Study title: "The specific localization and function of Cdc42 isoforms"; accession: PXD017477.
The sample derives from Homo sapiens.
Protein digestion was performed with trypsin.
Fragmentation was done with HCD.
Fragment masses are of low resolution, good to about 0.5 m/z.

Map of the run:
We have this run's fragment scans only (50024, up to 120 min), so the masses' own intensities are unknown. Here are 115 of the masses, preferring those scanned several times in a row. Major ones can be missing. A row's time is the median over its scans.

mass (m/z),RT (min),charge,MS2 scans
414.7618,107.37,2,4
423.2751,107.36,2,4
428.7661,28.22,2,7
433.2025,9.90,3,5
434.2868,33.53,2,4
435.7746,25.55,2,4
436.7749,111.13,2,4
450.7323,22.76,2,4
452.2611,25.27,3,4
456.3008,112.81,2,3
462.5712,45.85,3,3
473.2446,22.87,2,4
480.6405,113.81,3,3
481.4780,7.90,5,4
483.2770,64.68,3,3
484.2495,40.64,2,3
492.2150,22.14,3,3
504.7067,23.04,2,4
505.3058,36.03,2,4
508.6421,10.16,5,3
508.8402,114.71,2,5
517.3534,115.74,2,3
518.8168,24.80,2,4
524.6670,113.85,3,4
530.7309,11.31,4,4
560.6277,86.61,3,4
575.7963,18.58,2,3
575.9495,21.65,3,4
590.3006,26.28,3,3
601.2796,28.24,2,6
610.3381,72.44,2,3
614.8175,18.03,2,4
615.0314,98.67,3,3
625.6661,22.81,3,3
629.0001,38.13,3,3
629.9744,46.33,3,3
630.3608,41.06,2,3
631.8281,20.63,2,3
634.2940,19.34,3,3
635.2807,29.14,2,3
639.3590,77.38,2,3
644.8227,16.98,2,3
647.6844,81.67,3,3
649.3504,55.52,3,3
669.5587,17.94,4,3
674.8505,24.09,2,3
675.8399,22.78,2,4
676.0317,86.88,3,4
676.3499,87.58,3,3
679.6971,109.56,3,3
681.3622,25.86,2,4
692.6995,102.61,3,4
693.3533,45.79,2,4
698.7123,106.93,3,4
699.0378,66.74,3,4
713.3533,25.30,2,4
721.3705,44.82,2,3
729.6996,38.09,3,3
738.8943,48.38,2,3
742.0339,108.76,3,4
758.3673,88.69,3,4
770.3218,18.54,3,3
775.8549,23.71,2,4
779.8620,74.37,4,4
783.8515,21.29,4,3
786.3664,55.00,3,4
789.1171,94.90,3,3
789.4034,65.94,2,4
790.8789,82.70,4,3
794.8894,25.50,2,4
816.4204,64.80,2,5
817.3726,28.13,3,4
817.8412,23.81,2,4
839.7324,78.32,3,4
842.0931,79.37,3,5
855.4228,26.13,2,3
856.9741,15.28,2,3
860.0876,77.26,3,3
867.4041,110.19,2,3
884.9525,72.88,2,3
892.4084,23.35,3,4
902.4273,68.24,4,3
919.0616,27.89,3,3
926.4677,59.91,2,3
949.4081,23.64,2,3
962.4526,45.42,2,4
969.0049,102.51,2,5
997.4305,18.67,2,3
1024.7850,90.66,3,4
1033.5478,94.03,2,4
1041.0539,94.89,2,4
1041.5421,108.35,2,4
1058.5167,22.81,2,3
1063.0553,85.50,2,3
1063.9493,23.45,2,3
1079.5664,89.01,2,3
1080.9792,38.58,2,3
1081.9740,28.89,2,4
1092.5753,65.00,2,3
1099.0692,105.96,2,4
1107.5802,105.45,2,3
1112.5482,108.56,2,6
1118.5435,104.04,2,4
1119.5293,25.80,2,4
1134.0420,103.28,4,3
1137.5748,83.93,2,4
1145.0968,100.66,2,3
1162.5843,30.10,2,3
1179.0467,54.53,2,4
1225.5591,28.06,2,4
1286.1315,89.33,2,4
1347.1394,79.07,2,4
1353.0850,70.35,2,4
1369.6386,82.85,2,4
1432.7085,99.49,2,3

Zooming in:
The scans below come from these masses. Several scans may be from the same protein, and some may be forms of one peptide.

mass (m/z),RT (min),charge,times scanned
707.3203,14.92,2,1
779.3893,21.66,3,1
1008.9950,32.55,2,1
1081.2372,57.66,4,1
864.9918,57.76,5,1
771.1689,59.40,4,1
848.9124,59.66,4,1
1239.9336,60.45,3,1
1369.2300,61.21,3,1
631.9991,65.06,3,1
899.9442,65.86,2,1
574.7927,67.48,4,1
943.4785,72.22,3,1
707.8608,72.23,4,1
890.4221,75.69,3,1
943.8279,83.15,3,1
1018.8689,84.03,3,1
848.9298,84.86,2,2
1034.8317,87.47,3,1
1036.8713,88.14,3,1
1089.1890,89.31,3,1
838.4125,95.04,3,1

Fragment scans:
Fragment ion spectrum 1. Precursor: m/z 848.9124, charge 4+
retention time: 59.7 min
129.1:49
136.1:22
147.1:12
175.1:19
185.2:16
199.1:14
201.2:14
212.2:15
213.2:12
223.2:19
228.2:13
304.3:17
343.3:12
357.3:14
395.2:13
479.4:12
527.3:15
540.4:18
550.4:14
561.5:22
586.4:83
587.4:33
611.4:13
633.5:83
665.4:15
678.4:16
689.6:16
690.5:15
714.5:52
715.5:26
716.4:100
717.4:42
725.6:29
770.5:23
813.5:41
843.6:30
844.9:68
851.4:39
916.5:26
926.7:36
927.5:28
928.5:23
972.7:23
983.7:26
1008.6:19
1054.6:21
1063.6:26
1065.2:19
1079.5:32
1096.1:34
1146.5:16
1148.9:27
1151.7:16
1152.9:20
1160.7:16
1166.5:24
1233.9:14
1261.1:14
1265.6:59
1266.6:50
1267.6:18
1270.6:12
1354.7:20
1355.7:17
Leading candidate: EQHTDGTLKEVGEDYQIAIPDSHLPVSEER, probability 0.90
What each peak is: 175.1 -> y1; 304.3 -> y2; 716.4 -> y6; 527.3 -> y9(2+); 1265.6 -> y11; 633.5 -> y11(2+); 725.6 -> y13(2+); 395.2 -> b3; 770.5 -> b14(2+); 972.7 -> b17(2+); 136.1 -> imm(Y); 717.4 -> y6+i; 1266.6 -> y11+i

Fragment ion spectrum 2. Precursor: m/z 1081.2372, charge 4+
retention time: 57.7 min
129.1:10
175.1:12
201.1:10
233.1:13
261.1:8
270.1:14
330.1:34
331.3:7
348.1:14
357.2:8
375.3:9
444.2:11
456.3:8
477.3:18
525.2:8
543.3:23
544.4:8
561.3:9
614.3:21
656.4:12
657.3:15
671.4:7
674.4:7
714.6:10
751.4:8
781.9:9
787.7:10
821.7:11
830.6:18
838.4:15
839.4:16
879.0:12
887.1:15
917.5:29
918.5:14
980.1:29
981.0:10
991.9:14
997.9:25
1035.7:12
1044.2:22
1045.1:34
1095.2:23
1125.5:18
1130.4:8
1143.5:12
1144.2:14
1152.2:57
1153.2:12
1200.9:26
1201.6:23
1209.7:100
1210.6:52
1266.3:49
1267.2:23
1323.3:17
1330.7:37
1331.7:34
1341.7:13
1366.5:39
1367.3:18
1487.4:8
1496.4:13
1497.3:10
Leading candidate: SSISSVLKDPDSNPYSLLDNTESDQTADTDASESHHSTNR isolated at M+1, probability 0.85
What each peak is: 477.3 -> y4; 614.3 -> y5; 751.4 -> y6; 838.4 -> y7; 1125.5 -> y10; 1341.7 -> y12; 671.4 -> y12(2+); 879.0 -> y16(2+); 980.1 -> y18(2+); 1095.2 -> y20(2+); 1152.2 -> y21(2+); 1209.7 -> y22(2+); 1266.3 -> y23(2+); 1366.5 -> y25(2+); 1496.4 -> y27(2+); 997.9 -> y27(3+); 375.3 -> b4; 561.3 -> b6; 674.4 -> b7; 917.5 -> b9; 1330.7 -> b13; 714.6 -> b14(2+); 839.4 -> b16(2+); 1487.4 -> y27-H2O(2+); 270.1 -> b3-H2O; 357.2 -> b4-H2O; 444.2 -> b5-H2O; 543.3 -> b6-H2O; 656.4 -> b7-H2O; 175.1 -> b2 or y1; 544.4 -> b6-H2O+i; 918.5 -> b9+i; 1331.7 -> b13+i

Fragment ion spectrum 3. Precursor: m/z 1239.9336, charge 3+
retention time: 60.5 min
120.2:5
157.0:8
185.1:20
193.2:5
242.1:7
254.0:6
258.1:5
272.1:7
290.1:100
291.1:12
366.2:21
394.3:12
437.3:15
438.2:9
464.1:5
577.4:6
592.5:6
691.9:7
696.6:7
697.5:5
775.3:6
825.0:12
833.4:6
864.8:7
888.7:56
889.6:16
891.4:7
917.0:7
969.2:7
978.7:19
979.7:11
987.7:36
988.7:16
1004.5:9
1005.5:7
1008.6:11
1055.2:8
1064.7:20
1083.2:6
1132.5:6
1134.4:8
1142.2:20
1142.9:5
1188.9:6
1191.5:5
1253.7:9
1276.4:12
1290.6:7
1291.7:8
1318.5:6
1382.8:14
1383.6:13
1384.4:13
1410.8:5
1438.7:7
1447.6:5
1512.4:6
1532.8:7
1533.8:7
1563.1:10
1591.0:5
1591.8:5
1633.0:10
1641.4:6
Leading candidate: VEHPNGTGVLGPHSPPAQPTPGPPDNTLQETGTFPSS, probability 0.90
What each peak is: 193.2 -> y2; 290.1 -> y3; 437.3 -> y4; 366.2 -> b3; 891.4 -> b9; 1004.5 -> b10; 1382.8 -> b14; 691.9 -> b14(2+); 888.7 -> b18(2+); 987.7 -> b20(2+); 1064.7 -> b22(2+); 1276.4 -> b26(2+); 1008.6 -> b30(3+); 1591.0 -> b32(2+); 1641.4 -> b33(2+); 272.1 -> y3-H2O; 775.3 -> b8-NH3; 978.7 -> b20-H2O(2+); 120.2 -> imm(F); 1005.5 -> b10+i; 1383.6 -> b14+i

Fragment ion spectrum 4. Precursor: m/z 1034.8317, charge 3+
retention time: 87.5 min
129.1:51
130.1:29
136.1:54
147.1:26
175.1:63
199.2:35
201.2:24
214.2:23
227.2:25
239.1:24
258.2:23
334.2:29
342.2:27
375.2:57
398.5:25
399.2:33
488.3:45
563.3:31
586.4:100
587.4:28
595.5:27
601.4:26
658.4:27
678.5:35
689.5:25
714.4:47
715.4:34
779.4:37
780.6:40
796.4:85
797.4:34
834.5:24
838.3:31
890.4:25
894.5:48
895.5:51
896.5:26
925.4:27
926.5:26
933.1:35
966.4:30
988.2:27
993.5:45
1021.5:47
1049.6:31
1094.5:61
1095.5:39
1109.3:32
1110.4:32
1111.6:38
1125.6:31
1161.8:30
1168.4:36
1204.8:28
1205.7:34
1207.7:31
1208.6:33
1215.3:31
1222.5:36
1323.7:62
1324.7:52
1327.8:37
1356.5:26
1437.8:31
Leading candidate: GQFHEYQESTIGAAFLTQTVCLDDTTVK, probability 0.90
What each peak is: 147.1 -> y1; 563.3 -> y5; 678.5 -> y6; 894.5 -> y8; 993.5 -> y9; 1094.5 -> y10; 1222.5 -> y11; 1323.7 -> y12; 890.4 -> b7; 1207.7 -> b10; 689.5 -> b12(2+); 129.1 -> y1-H2O; 595.5 -> b10-H2O(2+); 136.1 -> imm(Y); 1095.5 -> y10+i; 1324.7 -> y12+i

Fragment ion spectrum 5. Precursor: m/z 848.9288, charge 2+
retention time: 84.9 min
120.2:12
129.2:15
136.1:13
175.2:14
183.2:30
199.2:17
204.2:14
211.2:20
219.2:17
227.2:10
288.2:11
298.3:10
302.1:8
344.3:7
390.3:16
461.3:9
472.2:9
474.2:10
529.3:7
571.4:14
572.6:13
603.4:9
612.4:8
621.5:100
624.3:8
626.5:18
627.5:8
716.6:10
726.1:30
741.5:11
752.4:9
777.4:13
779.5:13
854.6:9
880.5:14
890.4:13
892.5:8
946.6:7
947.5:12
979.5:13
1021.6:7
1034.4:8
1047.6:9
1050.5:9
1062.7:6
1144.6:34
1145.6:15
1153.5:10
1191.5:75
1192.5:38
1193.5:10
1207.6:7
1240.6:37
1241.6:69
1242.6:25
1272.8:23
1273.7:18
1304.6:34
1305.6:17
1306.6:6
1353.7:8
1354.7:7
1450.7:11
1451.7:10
Leading candidate: VFPLSCAVQQYAWGK, probability 0.90
What each peak is: 204.2 -> y2; 390.3 -> y3; 461.3 -> y4; 624.3 -> y5; 752.4 -> y6; 880.5 -> y7; 979.5 -> y8; 1050.5 -> y9; 1153.5 -> y10; 1240.6 -> y11; 1353.7 -> y12; 1450.7 -> y13; 726.1 -> y13(2+); 344.3 -> b3; 129.2 -> y1-H2O; 219.2 -> a2; 120.2 -> imm(F); 136.1 -> imm(Y); 1354.7 -> y12+i; 1451.7 -> y13+i

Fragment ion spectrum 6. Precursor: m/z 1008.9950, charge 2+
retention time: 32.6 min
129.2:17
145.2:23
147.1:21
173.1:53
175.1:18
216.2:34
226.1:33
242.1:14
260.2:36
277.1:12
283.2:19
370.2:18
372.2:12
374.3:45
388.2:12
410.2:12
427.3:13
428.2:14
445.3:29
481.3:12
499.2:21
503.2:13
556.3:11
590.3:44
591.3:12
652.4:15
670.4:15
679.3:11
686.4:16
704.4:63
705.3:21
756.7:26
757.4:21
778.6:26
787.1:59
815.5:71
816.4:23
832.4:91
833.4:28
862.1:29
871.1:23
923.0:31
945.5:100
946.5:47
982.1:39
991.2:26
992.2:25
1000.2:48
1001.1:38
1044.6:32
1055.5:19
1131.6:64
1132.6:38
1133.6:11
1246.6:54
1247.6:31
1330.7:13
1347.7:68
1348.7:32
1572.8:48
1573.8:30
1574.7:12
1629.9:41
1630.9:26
Leading candidate: TASQGPQTDSVIQNSENIK, probability 0.99
What each peak is: 147.1 -> y1; 374.3 -> y3; 503.2 -> y4; 590.3 -> y5; 704.4 -> y6; 832.4 -> y7; 945.5 -> y8; 1044.6 -> y9; 1131.6 -> y10; 1246.6 -> y11; 1347.7 -> y12; 1572.8 -> y14; 787.1 -> y14(2+); 1629.9 -> y15; 815.5 -> y15(2+); 923.0 -> y17(2+); 173.1 -> b2; 388.2 -> b4; 445.3 -> b5; 670.4 -> b7; 129.2 -> y1-H2O; 686.4 -> y6-H2O; 1330.7 -> y12-NH3; 370.2 -> b4-H2O; 427.3 -> b5-H2O; 428.2 -> b5-NH3; 652.4 -> b7-H2O; 1055.5 -> b11-NH3; 145.2 -> a2; 242.1 -> b3-H2O or y2-H2O; 260.2 -> y2 or b3; 1000.2 -> p-H2O(2+); 591.3 -> y5+i; 705.3 -> y6+i; 833.4 -> y7+i; 946.5 -> y8+i; 1132.6 -> y10+i; 1247.6 -> y11+i; 1348.7 -> y12+i; 1573.8 -> y14+i; 1630.9 -> y15+i

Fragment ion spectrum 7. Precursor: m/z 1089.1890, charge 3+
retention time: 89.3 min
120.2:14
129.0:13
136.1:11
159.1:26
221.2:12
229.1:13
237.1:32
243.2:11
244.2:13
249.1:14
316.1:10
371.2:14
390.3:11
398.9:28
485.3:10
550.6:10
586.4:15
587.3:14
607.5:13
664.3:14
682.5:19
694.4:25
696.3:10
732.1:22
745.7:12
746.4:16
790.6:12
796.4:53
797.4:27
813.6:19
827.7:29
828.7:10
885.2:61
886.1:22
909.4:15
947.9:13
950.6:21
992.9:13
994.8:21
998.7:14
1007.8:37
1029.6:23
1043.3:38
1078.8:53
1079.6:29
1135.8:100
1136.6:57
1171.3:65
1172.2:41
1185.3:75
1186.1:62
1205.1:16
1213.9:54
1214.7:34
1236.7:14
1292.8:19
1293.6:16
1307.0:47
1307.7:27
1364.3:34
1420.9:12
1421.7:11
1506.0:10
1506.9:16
Leading candidate: LRISPDRVYINYYDMN[+0.9840]AANVGWNNSTFA, probability 0.30; else LRISPDRVYINYYDMNAANVGWNNSTFA isolated at M+1, probability 0.30; else LRISPDRVYINYYDMNAAN[+0.9840]VGWNNSTFA, probability 0.15; else LRISPDRVYINYYDMNAANVGWN[+0.9840]NSTFA, probability 0.10
What each peak is under the best match: 237.1 -> y2; 1292.8 -> y22(2+); 682.5 -> b6; 607.5 -> b10(2+); 827.7 -> b13(2+); 885.2 -> b14(2+); 950.6 -> b15(2+); 1007.8 -> b16(2+); 1043.3 -> b17(2+); 696.3 -> b17(3+); 1078.8 -> b18(2+); 1135.8 -> b19(2+); 1185.3 -> b20(2+); 1307.0 -> b22(2+); 1364.3 -> b23(2+); 947.9 -> b24(3+); 1205.1 -> b21-H2O(2+); 664.3 -> b6-H2O or b11(2+); 1213.9 -> b10 or b21(2+); 120.2 -> imm(F); 136.1 -> imm(Y); 159.1 -> imm(W)

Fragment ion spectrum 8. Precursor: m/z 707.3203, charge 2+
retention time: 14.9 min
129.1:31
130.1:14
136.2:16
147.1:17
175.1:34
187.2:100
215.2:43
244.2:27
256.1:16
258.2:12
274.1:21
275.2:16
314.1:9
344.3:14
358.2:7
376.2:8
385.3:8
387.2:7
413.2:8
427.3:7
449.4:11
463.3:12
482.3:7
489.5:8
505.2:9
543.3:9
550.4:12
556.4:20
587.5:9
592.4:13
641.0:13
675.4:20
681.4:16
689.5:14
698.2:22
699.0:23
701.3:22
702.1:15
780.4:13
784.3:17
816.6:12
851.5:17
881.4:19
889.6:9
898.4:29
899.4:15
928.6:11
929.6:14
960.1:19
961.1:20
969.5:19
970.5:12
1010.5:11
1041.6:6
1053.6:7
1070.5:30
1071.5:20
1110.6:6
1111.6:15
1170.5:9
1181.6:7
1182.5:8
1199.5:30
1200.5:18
Leading candidate: TLETANCMSSQTK, probability 0.90
What each peak is: 147.1 -> y1; 376.2 -> y3; 463.3 -> y4; 550.4 -> y5; 681.4 -> y6; 784.3 -> y7; 898.4 -> y8; 969.5 -> y9; 1070.5 -> y10; 1199.5 -> y11; 215.2 -> b2; 344.3 -> b3; 129.1 -> y1-H2O; 358.2 -> y3-H2O; 881.4 -> y8-NH3; 1053.6 -> y10-NH3; 1181.6 -> y11-H2O; 1182.5 -> y11-NH3; 427.3 -> b4-H2O; 187.2 -> a2; 1010.5 -> a10; 899.4 -> y8+i; 970.5 -> y9+i; 1071.5 -> y10+i; 1200.5 -> y11+i

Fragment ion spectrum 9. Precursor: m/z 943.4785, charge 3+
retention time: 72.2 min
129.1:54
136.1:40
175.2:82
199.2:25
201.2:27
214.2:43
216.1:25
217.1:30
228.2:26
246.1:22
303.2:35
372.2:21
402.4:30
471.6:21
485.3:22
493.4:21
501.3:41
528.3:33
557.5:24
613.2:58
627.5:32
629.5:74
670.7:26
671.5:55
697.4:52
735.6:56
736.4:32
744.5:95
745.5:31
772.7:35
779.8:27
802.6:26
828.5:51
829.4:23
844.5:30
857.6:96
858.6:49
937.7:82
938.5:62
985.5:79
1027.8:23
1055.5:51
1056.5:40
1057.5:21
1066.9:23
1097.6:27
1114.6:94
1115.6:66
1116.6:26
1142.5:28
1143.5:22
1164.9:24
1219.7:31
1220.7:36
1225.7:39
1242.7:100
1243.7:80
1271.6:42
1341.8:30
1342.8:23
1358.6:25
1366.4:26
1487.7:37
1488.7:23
Leading candidate: QADIVTFPEINLMNESSELHTQLAK, probability 0.90
What each peak is: 697.4 -> y6; 557.5 -> y10(2+); 1242.7 -> y11; 1487.7 -> y13; 744.5 -> y13(2+); 1027.8 -> y18(2+); 1114.6 -> b10; 671.5 -> b12(2+); 1066.9 -> b19(2+); 129.1 -> y1-H2O; 201.2 -> y2-NH3; 1097.6 -> b10-NH3; 1341.8 -> b24(2+) or b12; 937.7 -> p-H2O(3+); 1115.6 -> b10+i; 1243.7 -> y11+i; 1488.7 -> y13+i

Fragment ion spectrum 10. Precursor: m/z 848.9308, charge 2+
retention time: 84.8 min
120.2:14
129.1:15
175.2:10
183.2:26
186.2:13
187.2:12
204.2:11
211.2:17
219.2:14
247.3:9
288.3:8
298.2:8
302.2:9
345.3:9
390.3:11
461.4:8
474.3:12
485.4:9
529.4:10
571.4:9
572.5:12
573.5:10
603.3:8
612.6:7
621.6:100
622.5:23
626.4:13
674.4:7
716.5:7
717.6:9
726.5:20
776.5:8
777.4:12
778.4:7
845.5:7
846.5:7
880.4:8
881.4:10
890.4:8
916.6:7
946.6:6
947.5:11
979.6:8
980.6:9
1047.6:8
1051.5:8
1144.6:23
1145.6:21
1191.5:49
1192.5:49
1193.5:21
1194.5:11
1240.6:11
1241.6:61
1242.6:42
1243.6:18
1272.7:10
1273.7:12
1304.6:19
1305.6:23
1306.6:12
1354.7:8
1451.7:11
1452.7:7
The same precursor as scan 5 and at about the same time. Shared peaks include scan 5's y2, y3, y4, y7, y8 and y11.
Leading candidate: VFPLSCAVQQYAWGK, probability 0.90
What each peak is: 204.2 -> y2; 390.3 -> y3; 461.4 -> y4; 880.4 -> y7; 979.6 -> y8; 1240.6 -> y11; 247.3 -> b2; 129.1 -> y1-H2O; 186.2 -> y2-H2O; 219.2 -> a2; 120.2 -> imm(F)

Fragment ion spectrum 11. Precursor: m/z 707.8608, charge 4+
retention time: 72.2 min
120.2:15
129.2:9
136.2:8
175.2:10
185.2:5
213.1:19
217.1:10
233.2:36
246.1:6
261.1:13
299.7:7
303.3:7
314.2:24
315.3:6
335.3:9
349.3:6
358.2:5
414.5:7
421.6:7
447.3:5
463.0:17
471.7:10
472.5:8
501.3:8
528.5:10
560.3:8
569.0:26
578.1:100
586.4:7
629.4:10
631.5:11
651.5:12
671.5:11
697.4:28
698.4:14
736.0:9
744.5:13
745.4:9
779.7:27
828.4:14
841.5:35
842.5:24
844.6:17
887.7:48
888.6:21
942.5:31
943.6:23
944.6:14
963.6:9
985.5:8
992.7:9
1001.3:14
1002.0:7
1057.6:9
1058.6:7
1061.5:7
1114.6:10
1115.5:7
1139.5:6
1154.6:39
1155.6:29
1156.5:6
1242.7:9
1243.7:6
Leading candidate: QADIVTFPEINLMNESSELHTQLAK, probability 0.45
What each peak is: 560.3 -> y5; 697.4 -> y6; 349.3 -> y6(2+); 1242.7 -> y11; 744.5 -> y13(2+); 1114.6 -> b10; 671.5 -> b12(2+); 129.2 -> y1-H2O; 314.2 -> y3-NH3; 1057.6 -> b19-H2O(2+); 844.6 -> a8; 1001.3 -> b18-H2O(2+) or b9; 120.2 -> imm(F); 698.4 -> y6+i; 1115.5 -> b10+i; 1243.7 -> y11+i

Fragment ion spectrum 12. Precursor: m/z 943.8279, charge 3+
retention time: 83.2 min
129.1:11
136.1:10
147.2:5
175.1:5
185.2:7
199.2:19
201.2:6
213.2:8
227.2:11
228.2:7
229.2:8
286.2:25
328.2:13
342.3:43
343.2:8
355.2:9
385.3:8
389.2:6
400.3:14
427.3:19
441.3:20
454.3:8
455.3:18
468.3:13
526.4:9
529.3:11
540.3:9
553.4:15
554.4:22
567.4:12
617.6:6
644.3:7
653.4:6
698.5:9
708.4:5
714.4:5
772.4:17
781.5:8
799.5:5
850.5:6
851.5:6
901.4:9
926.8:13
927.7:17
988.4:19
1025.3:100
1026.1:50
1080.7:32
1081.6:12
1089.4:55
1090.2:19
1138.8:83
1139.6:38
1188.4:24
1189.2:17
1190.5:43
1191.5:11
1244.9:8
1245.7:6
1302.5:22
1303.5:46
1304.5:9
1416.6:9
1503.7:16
Leading candidate: LLDLVVQPVPRPSQCSEFIQQSSMK, probability 0.90
What each peak is: 147.2 -> y1; 644.3 -> y11(2+); 926.8 -> y16(2+); 1025.3 -> y18(2+); 1089.4 -> y19(2+); 1138.8 -> y20(2+); 1188.4 -> y21(2+); 1244.9 -> y22(2+); 1302.5 -> y23(2+); 227.2 -> b2; 342.3 -> b3; 455.3 -> b4; 554.4 -> b5; 653.4 -> b6; 781.5 -> b7; 772.4 -> b14(2+); 129.1 -> y1-H2O; 199.2 -> a2; 427.3 -> a4; 526.4 -> a5; 850.5 -> a8

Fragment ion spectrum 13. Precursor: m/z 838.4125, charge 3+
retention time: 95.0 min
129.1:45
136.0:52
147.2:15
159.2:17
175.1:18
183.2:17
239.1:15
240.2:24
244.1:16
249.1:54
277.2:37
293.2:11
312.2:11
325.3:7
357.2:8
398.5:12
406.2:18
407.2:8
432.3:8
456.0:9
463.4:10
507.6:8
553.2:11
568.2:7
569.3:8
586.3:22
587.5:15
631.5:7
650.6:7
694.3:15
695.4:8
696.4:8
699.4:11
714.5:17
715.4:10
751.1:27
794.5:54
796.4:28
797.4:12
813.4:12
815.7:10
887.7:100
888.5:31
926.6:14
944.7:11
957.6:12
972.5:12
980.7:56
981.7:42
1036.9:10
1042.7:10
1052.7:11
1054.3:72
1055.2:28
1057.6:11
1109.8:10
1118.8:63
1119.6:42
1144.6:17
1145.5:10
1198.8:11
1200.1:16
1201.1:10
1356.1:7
Leading candidate: LYEFWWSLSRPCPNSSVWVR isolated at M+1, probability 0.90
What each peak is: 175.1 -> y1; 944.7 -> y8; 1144.6 -> y10; 694.3 -> y12(2+); 751.1 -> y13(2+); 794.5 -> y14(2+); 887.7 -> y15(2+); 980.7 -> y16(2+); 1054.3 -> y17(2+); 1118.8 -> y18(2+); 1200.1 -> y19(2+); 277.2 -> b2; 406.2 -> b3; 553.2 -> b4; 926.6 -> y8-H2O; 249.1 -> a2; 463.4 -> y12(3+) or b6(2+); 136.0 -> imm(Y); 159.2 -> imm(W); 1145.5 -> y10+i

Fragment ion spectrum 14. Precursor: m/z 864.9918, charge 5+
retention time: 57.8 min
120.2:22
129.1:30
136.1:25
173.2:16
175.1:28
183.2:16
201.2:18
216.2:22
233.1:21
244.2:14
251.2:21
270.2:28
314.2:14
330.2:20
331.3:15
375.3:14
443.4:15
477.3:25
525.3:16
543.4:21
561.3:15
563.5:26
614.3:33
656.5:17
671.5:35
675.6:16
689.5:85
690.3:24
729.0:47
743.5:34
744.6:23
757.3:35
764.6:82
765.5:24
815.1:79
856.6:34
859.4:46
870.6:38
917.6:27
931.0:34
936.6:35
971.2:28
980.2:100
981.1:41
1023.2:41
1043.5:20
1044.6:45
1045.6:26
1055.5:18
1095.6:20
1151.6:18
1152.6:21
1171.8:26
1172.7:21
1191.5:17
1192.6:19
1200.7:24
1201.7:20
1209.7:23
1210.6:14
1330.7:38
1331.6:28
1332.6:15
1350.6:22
Leading candidate: SSISSVLKDPDSNPYSLLDNTESDQTADTDASESHHSTNR, probability 0.90
What each peak is: 477.3 -> y4; 614.3 -> y5; 563.5 -> y10(2+); 671.5 -> y12(2+); 729.0 -> y13(2+); 764.6 -> y14(2+); 815.1 -> y15(2+); 936.6 -> y17(2+); 980.2 -> y18(2+); 1044.6 -> y19(2+); 1209.7 -> y22(2+); 375.3 -> b4; 561.3 -> b6; 917.6 -> b9; 1330.7 -> b13; 1200.7 -> y22-H2O(2+); 270.2 -> b3-H2O; 175.1 -> y1 or b2; 136.1 -> imm(Y); 1331.6 -> b13+i

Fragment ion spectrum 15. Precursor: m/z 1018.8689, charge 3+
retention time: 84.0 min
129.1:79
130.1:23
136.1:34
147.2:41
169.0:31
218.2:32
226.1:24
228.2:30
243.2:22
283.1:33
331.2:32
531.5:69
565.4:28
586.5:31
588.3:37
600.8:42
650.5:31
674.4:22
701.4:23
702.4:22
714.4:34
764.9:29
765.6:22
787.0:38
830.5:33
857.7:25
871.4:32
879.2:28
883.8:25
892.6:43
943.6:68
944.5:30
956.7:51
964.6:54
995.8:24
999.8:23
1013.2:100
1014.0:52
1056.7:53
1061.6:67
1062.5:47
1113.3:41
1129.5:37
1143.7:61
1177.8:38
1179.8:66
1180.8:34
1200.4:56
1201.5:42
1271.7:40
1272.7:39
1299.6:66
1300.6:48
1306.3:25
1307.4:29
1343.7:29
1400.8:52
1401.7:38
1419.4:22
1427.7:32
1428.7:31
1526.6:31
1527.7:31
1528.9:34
Leading candidate: RDIQENDEEAVQVKEQSILELGSLLAK, probability 0.99
What each peak is: 147.2 -> y1; 218.2 -> y2; 331.2 -> y3; 531.5 -> y5; 588.3 -> y6; 830.5 -> y8; 943.6 -> y9; 1056.7 -> y10; 1143.7 -> y11; 1271.7 -> y12; 1400.8 -> y13; 1528.9 -> y14; 764.9 -> y14(2+); 871.4 -> b7; 1129.5 -> b9; 565.4 -> b9(2+); 1200.4 -> b10; 600.8 -> b10(2+); 1299.6 -> b11; 650.5 -> b11(2+); 1427.7 -> b12; 714.4 -> b12(2+); 1526.6 -> b13; 892.6 -> b15(2+); 956.7 -> b16(2+); 999.8 -> b17(2+); 1113.3 -> b19(2+); 1177.8 -> b20(2+); 1306.3 -> b23(2+); 1419.4 -> b25(2+); 129.1 -> a1 or y1-H2O; 701.4 -> y7 or y13(2+); 883.8 -> b15-H2O(2+) or b15-NH3(2+); 1013.2 -> p-H2O(3+); 944.5 -> y9+i; 1201.5 -> b10+i; 1272.7 -> y12+i; 1300.6 -> b11+i; 1401.7 -> y13+i; 1428.7 -> b12+i; 1527.7 -> b13+i

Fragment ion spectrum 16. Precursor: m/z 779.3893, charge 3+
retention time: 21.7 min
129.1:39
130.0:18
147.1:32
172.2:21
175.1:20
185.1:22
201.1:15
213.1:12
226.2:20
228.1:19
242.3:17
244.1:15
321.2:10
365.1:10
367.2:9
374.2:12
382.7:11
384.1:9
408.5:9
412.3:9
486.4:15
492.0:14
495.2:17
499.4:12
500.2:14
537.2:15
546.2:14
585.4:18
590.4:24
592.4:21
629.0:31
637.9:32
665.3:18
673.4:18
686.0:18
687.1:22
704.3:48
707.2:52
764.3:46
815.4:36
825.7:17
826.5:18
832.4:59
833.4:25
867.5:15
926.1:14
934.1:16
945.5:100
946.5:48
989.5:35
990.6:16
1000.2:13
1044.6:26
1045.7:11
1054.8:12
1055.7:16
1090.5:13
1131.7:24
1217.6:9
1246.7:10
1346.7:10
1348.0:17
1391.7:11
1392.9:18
Relative to scan 6, this peptide measures about 319.17 Da heavier. Shared peaks include that scan's y5, y6, y7, y8, y9, y10, y11 and y15(2+). Moved by the same mass: that scan's b5 to 764.3 (b7 here), b7 to 989.5 (b9 here).
Leading candidate: YRTASQGPQTDSVIQNSENIK, probability 0.99
What each peak is: 147.1 -> y1; 374.2 -> y3; 590.4 -> y5; 704.3 -> y6; 832.4 -> y7; 945.5 -> y8; 1044.6 -> y9; 1131.7 -> y10; 1246.7 -> y11; 815.4 -> y15(2+); 764.3 -> b7; 382.7 -> b7(2+); 989.5 -> b9; 495.2 -> b9(2+); 1090.5 -> b10; 546.2 -> b10(2+); 1391.7 -> b13; 129.1 -> y1-H2O; 665.3 -> y12-H2O(2+); 1000.2 -> y19-H2O(2+); 637.9 -> b12-H2O(2+); 833.4 -> y7+i; 946.5 -> y8+i; 990.6 -> b9+i; 1045.7 -> y9+i

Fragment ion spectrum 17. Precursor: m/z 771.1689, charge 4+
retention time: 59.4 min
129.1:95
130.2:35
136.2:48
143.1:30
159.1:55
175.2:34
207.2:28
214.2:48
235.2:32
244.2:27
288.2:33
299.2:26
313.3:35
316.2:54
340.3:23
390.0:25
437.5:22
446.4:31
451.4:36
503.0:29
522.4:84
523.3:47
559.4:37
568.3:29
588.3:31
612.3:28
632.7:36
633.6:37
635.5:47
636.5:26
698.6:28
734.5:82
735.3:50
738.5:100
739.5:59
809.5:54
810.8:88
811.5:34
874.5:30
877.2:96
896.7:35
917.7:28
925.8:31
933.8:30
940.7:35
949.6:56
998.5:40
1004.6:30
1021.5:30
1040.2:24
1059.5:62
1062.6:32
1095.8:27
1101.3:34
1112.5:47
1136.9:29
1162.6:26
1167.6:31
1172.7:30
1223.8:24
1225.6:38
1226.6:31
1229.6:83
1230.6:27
Leading candidate: SNKPIHTIILNPHVHLVGDDAACIAYIR isolated at M+1, probability 0.90
What each peak is: 175.2 -> y1; 288.2 -> y2; 451.4 -> y3; 522.4 -> y4; 635.5 -> y5; 738.5 -> y6; 809.5 -> y7; 1167.6 -> y11; 877.2 -> y16(2+); 925.8 -> y17(2+); 1095.8 -> y20(2+); 214.2 -> b4(2+); 390.0 -> b7(2+); 446.4 -> b8(2+); 1004.6 -> b9; 503.0 -> b9(2+); 559.4 -> b10(2+); 568.3 -> b15(3+); 1101.3 -> b20(2+); 1136.9 -> b21(2+); 1223.8 -> b23(2+); 437.5 -> b8-H2O(2+); 136.2 -> imm(Y); 636.5 -> y5+i; 739.5 -> y6+i

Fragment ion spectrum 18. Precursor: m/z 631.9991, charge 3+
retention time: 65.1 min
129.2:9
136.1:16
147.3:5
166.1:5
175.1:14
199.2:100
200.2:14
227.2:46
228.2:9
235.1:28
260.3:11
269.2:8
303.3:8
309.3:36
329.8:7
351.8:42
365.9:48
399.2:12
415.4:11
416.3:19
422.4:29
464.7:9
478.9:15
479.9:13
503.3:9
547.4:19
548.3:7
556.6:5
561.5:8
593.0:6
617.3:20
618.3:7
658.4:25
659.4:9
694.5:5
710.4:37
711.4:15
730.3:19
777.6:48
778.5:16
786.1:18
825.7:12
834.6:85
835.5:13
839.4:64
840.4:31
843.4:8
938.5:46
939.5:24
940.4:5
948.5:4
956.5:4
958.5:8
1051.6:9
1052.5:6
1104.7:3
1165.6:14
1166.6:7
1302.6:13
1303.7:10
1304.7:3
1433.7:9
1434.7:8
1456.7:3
Leading candidate: LLPHMHNIVEYMLQR, probability 0.99
What each peak is: 175.1 -> y1; 303.3 -> y2; 416.3 -> y3; 547.4 -> y4; 710.4 -> y5; 839.4 -> y6; 938.5 -> y7; 1051.6 -> y8; 1165.6 -> y9; 1302.6 -> y10; 1433.7 -> y11; 786.1 -> y12(2+); 834.6 -> y13(2+); 556.6 -> y13(3+); 227.2 -> b2; 843.4 -> b7; 422.4 -> b7(2+); 956.5 -> b8; 593.0 -> b10(2+); 399.2 -> y3-NH3; 199.2 -> a2; 478.9 -> b8(2+) or y11(3+); 136.1 -> imm(Y); 548.3 -> y4+i; 840.4 -> y6+i; 939.5 -> y7+i; 1052.5 -> y8+i; 1166.6 -> y9+i; 1303.7 -> y10+i; 1434.7 -> y11+i

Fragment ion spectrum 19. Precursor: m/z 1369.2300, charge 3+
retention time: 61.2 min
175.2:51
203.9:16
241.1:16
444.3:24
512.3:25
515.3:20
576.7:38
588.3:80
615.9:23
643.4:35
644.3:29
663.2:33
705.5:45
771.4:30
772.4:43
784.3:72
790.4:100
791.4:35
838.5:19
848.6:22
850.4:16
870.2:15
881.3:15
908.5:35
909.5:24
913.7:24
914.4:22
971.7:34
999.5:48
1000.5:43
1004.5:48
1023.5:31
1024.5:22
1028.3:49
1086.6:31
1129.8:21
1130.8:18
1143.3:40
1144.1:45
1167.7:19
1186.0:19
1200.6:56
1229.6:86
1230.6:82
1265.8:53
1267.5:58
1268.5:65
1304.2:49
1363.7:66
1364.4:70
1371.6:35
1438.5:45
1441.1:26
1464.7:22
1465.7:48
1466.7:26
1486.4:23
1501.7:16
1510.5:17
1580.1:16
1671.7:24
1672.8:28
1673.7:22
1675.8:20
Leading candidate: SRTVAQQHDEDGIEEEDDDDDEIDDDDTISDWNLR, probability 0.99
What each peak is: 175.2 -> y1; 588.3 -> y4; 790.4 -> y6; 1004.5 -> y8; 1464.7 -> y12; 444.3 -> b4; 515.3 -> b5; 643.4 -> b6; 771.4 -> b7; 908.5 -> b8; 1023.5 -> b9; 512.3 -> b9(2+); 576.7 -> b10(2+); 1267.5 -> b11; 848.6 -> b15(2+); 1028.3 -> b18(2+); 1143.3 -> b20(2+); 1200.6 -> b21(2+); 791.4 -> y6+i; 909.5 -> b8+i; 1024.5 -> b9+i

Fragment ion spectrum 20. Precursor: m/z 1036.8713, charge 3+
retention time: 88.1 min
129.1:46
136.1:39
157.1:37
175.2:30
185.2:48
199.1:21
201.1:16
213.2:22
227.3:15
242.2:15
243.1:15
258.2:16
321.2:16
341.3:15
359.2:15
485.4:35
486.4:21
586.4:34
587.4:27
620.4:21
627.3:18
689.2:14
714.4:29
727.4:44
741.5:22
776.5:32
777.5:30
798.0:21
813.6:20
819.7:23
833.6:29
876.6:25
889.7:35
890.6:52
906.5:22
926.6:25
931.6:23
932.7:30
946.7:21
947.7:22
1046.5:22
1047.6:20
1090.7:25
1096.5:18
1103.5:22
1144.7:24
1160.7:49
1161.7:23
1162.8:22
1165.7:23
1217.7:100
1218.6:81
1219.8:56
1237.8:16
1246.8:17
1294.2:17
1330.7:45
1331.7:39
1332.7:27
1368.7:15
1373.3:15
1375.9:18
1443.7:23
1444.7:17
Leading candidate: AIMGSGKEDYTGKDVLILGGGDGGILCEIVK, probability 0.90
What each peak is: 359.2 -> y3; 931.6 -> y9; 1103.5 -> y11; 1160.7 -> y12; 1217.7 -> y13; 1330.7 -> y14; 1443.7 -> y15; 1368.7 -> y27(2+); 185.2 -> b2; 727.4 -> b14(2+); 833.6 -> b16(2+); 946.7 -> b18(2+); 1375.9 -> b28(2+); 129.1 -> y1-H2O; 341.3 -> y3-H2O; 819.7 -> y17-H2O(2+); 627.3 -> b7-H2O; 157.1 -> a2; 136.1 -> imm(Y); 1161.7 -> y12+i; 1218.6 -> y13+i; 1331.7 -> y14+i; 1444.7 -> y15+i

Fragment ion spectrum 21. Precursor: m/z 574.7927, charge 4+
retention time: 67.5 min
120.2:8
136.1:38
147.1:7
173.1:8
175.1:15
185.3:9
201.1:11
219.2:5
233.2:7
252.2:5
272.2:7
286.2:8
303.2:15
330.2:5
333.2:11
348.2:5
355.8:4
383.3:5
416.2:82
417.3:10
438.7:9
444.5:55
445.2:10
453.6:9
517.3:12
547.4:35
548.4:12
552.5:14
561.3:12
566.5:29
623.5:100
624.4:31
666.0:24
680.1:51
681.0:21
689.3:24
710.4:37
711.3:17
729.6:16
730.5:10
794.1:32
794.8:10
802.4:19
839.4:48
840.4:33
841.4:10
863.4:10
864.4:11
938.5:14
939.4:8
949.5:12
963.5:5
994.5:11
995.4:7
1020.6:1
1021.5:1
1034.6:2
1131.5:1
Compared with scan 18, this peptide measures about 402.17 Da heavier. Recurring here: scan 18's y1, y2, y3, y4, y5, y6 and y7. Moved by the same mass, divided by the ion's charge: scan 18's b7(2+) to 623.5 (b10(2+) here), b10(2+) to 794.1 (b13(2+) here).
Leading candidate: MDRLLPHMHNIVEYMLQR, probability 0.99
What each peak is: 175.1 -> y1; 303.2 -> y2; 416.2 -> y3; 547.4 -> y4; 710.4 -> y5; 355.8 -> y5(2+); 839.4 -> y6; 938.5 -> y7; 863.4 -> b7; 994.5 -> b8; 1131.5 -> b9; 566.5 -> b9(2+); 623.5 -> b10(2+); 680.1 -> b11(2+); 453.6 -> b11(3+); 729.6 -> b12(2+); 794.1 -> b13(2+); 286.2 -> y2-NH3; 219.2 -> a2; 136.1 -> imm(Y); 417.3 -> y3+i; 548.4 -> y4+i; 711.3 -> y5+i; 840.4 -> y6+i; 939.4 -> y7+i; 995.4 -> b8+i

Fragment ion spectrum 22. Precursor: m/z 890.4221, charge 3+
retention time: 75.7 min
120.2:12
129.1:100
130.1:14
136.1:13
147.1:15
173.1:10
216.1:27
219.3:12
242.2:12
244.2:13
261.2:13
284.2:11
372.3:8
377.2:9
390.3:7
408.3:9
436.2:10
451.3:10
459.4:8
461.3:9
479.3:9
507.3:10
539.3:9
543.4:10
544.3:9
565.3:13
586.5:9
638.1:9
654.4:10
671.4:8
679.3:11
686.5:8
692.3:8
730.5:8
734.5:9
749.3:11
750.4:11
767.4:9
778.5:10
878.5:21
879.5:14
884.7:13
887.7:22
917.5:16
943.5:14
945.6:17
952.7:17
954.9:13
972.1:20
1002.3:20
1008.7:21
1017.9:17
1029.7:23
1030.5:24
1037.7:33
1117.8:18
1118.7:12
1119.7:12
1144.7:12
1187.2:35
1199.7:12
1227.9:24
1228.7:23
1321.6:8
Leading candidate: SKGYAFIEFASFEDAKEALNSCNK, probability 0.90
What each peak is: 147.1 -> y1; 261.2 -> y2; 451.3 -> y4; 565.3 -> y5; 749.3 -> y7; 878.5 -> y8; 539.3 -> y10(2+); 1321.6 -> y12; 778.5 -> y14(2+); 1008.7 -> y18(2+); 1117.8 -> y20(2+); 1227.9 -> y22(2+); 216.1 -> b2; 436.2 -> b4; 507.3 -> b5; 654.4 -> b6; 767.4 -> b7; 129.1 -> y1-H2O; 244.2 -> y2-NH3; 750.4 -> b7-NH3; 730.5 -> b13-H2O(2+); 1144.7 -> b21-H2O(2+); 408.3 -> a4; 479.3 -> a5; 887.7 -> y16(2+) or b16-H2O(2+); 884.7 -> p-H2O(3+); 120.2 -> imm(F); 136.1 -> imm(Y); 879.5 -> y8+i

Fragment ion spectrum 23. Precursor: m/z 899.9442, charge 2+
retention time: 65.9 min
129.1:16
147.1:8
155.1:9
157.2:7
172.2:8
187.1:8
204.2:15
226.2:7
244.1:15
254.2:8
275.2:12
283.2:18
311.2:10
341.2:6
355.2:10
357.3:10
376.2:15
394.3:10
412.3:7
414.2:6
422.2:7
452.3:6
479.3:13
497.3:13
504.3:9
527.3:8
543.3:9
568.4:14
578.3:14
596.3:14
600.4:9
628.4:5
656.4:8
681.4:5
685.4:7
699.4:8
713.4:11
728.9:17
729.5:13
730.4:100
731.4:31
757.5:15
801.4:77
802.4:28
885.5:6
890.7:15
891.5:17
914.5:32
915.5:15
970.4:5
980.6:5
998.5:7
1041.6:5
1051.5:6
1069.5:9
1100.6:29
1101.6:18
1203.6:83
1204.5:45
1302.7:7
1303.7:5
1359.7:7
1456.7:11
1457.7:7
Leading candidate: VGEGPGVCWLAPEQTAGK, probability 0.90
What each peak is: 147.1 -> y1; 204.2 -> y2; 275.2 -> y3; 376.2 -> y4; 504.3 -> y5; 730.4 -> y7; 801.4 -> y8; 914.5 -> y9; 1100.6 -> y10; 1203.6 -> y11; 1302.7 -> y12; 1359.7 -> y13; 1456.7 -> y14; 728.9 -> y14(2+); 757.5 -> y15(2+); 157.2 -> b2; 497.3 -> b6; 596.3 -> b7; 699.4 -> b8; 885.5 -> b9; 998.5 -> b10; 1069.5 -> b11; 187.1 -> y2-NH3; 713.4 -> y7-NH3; 422.2 -> b5-H2O; 479.3 -> b6-H2O; 578.3 -> b7-H2O; 681.4 -> b8-H2O; 980.6 -> b10-H2O; 1051.5 -> b11-H2O; 412.3 -> a5; 568.4 -> a7; 970.4 -> a10; 1041.6 -> a11; 129.1 -> a2 or y1-H2O; 890.7 -> p-H2O(2+); 731.4 -> y7+i; 802.4 -> y8+i; 915.5 -> y9+i; 1101.6 -> y10+i; 1204.5 -> y11+i; 1303.7 -> y12+i; 1457.7 -> y14+i

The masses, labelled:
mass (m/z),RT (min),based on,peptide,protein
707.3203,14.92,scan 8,TLETANCMSSQTK,CPT1A
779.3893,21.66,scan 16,YRTASQGPQTDSVIQNSENIK,ARHGEF12
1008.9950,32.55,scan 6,TASQGPQTDSVIQNSENIK,ARHGEF12
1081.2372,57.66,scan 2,SSISSVLKDPDSNPYSLLDNTESDQTADTDASESHHSTNR isolated at M+1,FXR1
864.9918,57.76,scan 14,SSISSVLKDPDSNPYSLLDNTESDQTADTDASESHHSTNR,FXR1
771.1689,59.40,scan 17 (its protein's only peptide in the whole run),SNKPIHTIILNPHVHLVGDDAACIAYIR isolated at M+1,CAMK2D (rests on one peptide)
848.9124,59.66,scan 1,EQHTDGTLKEVGEDYQIAIPDSHLPVSEER,ARHGEF12
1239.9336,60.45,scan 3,VEHPNGTGVLGPHSPPAQPTPGPPDNTLQETGTFPSS,TRMT2A
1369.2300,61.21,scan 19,SRTVAQQHDEDGIEEEDDDDDEIDDDDTISDWNLR,TNPO1
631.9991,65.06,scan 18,LLPHMHNIVEYMLQR,TNPO1
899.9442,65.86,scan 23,VGEGPGVCWLAPEQTAGK,RNPEP
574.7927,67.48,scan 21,MDRLLPHMHNIVEYMLQR,TNPO1
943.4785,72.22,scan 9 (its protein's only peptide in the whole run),QADIVTFPEINLMNESSELHTQLAK,SYNE1 (rests on one peptide)
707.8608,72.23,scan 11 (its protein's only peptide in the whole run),QADIVTFPEINLMNESSELHTQLAK (only a guess),"SYNE1, if the peptide is right (rests on one peptide)"
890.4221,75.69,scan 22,SKGYAFIEFASFEDAKEALNSCNK,NCL
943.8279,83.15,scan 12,LLDLVVQPVPRPSQCSEFIQQSSMK,AHCTF1
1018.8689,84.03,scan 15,RDIQENDEEAVQVKEQSILELGSLLAK,PSMD11
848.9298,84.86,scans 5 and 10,VFPLSCAVQQYAWGK,MPI
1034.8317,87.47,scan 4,GQFHEYQESTIGAAFLTQTVCLDDTTVK,RAB5C
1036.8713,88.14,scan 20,AIMGSGKEDYTGKDVLILGGGDGGILCEIVK,SMS
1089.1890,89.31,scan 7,LRISPDRVYINYYDMN[+0.9840]AANVGWNNSTFA (modification uncertain),MIF
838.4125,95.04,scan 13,LYEFWWSLSRPCPNSSVWVR isolated at M+1,GEMIN5

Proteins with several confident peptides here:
- Scans 1, 6 and 16: 3 peptides of Rho guanine nucleotide exchange factor 12 (ARHGEF12, Q9NZN5). These scans cover residues 1218-1247 and 1284-1304 of its 1544 residues.
- Scans 18, 19 and 21: 3 peptides of Transportin-1 (TNPO1, Q92973). These scans cover residues 255-272 and 350-384 of its 898 residues.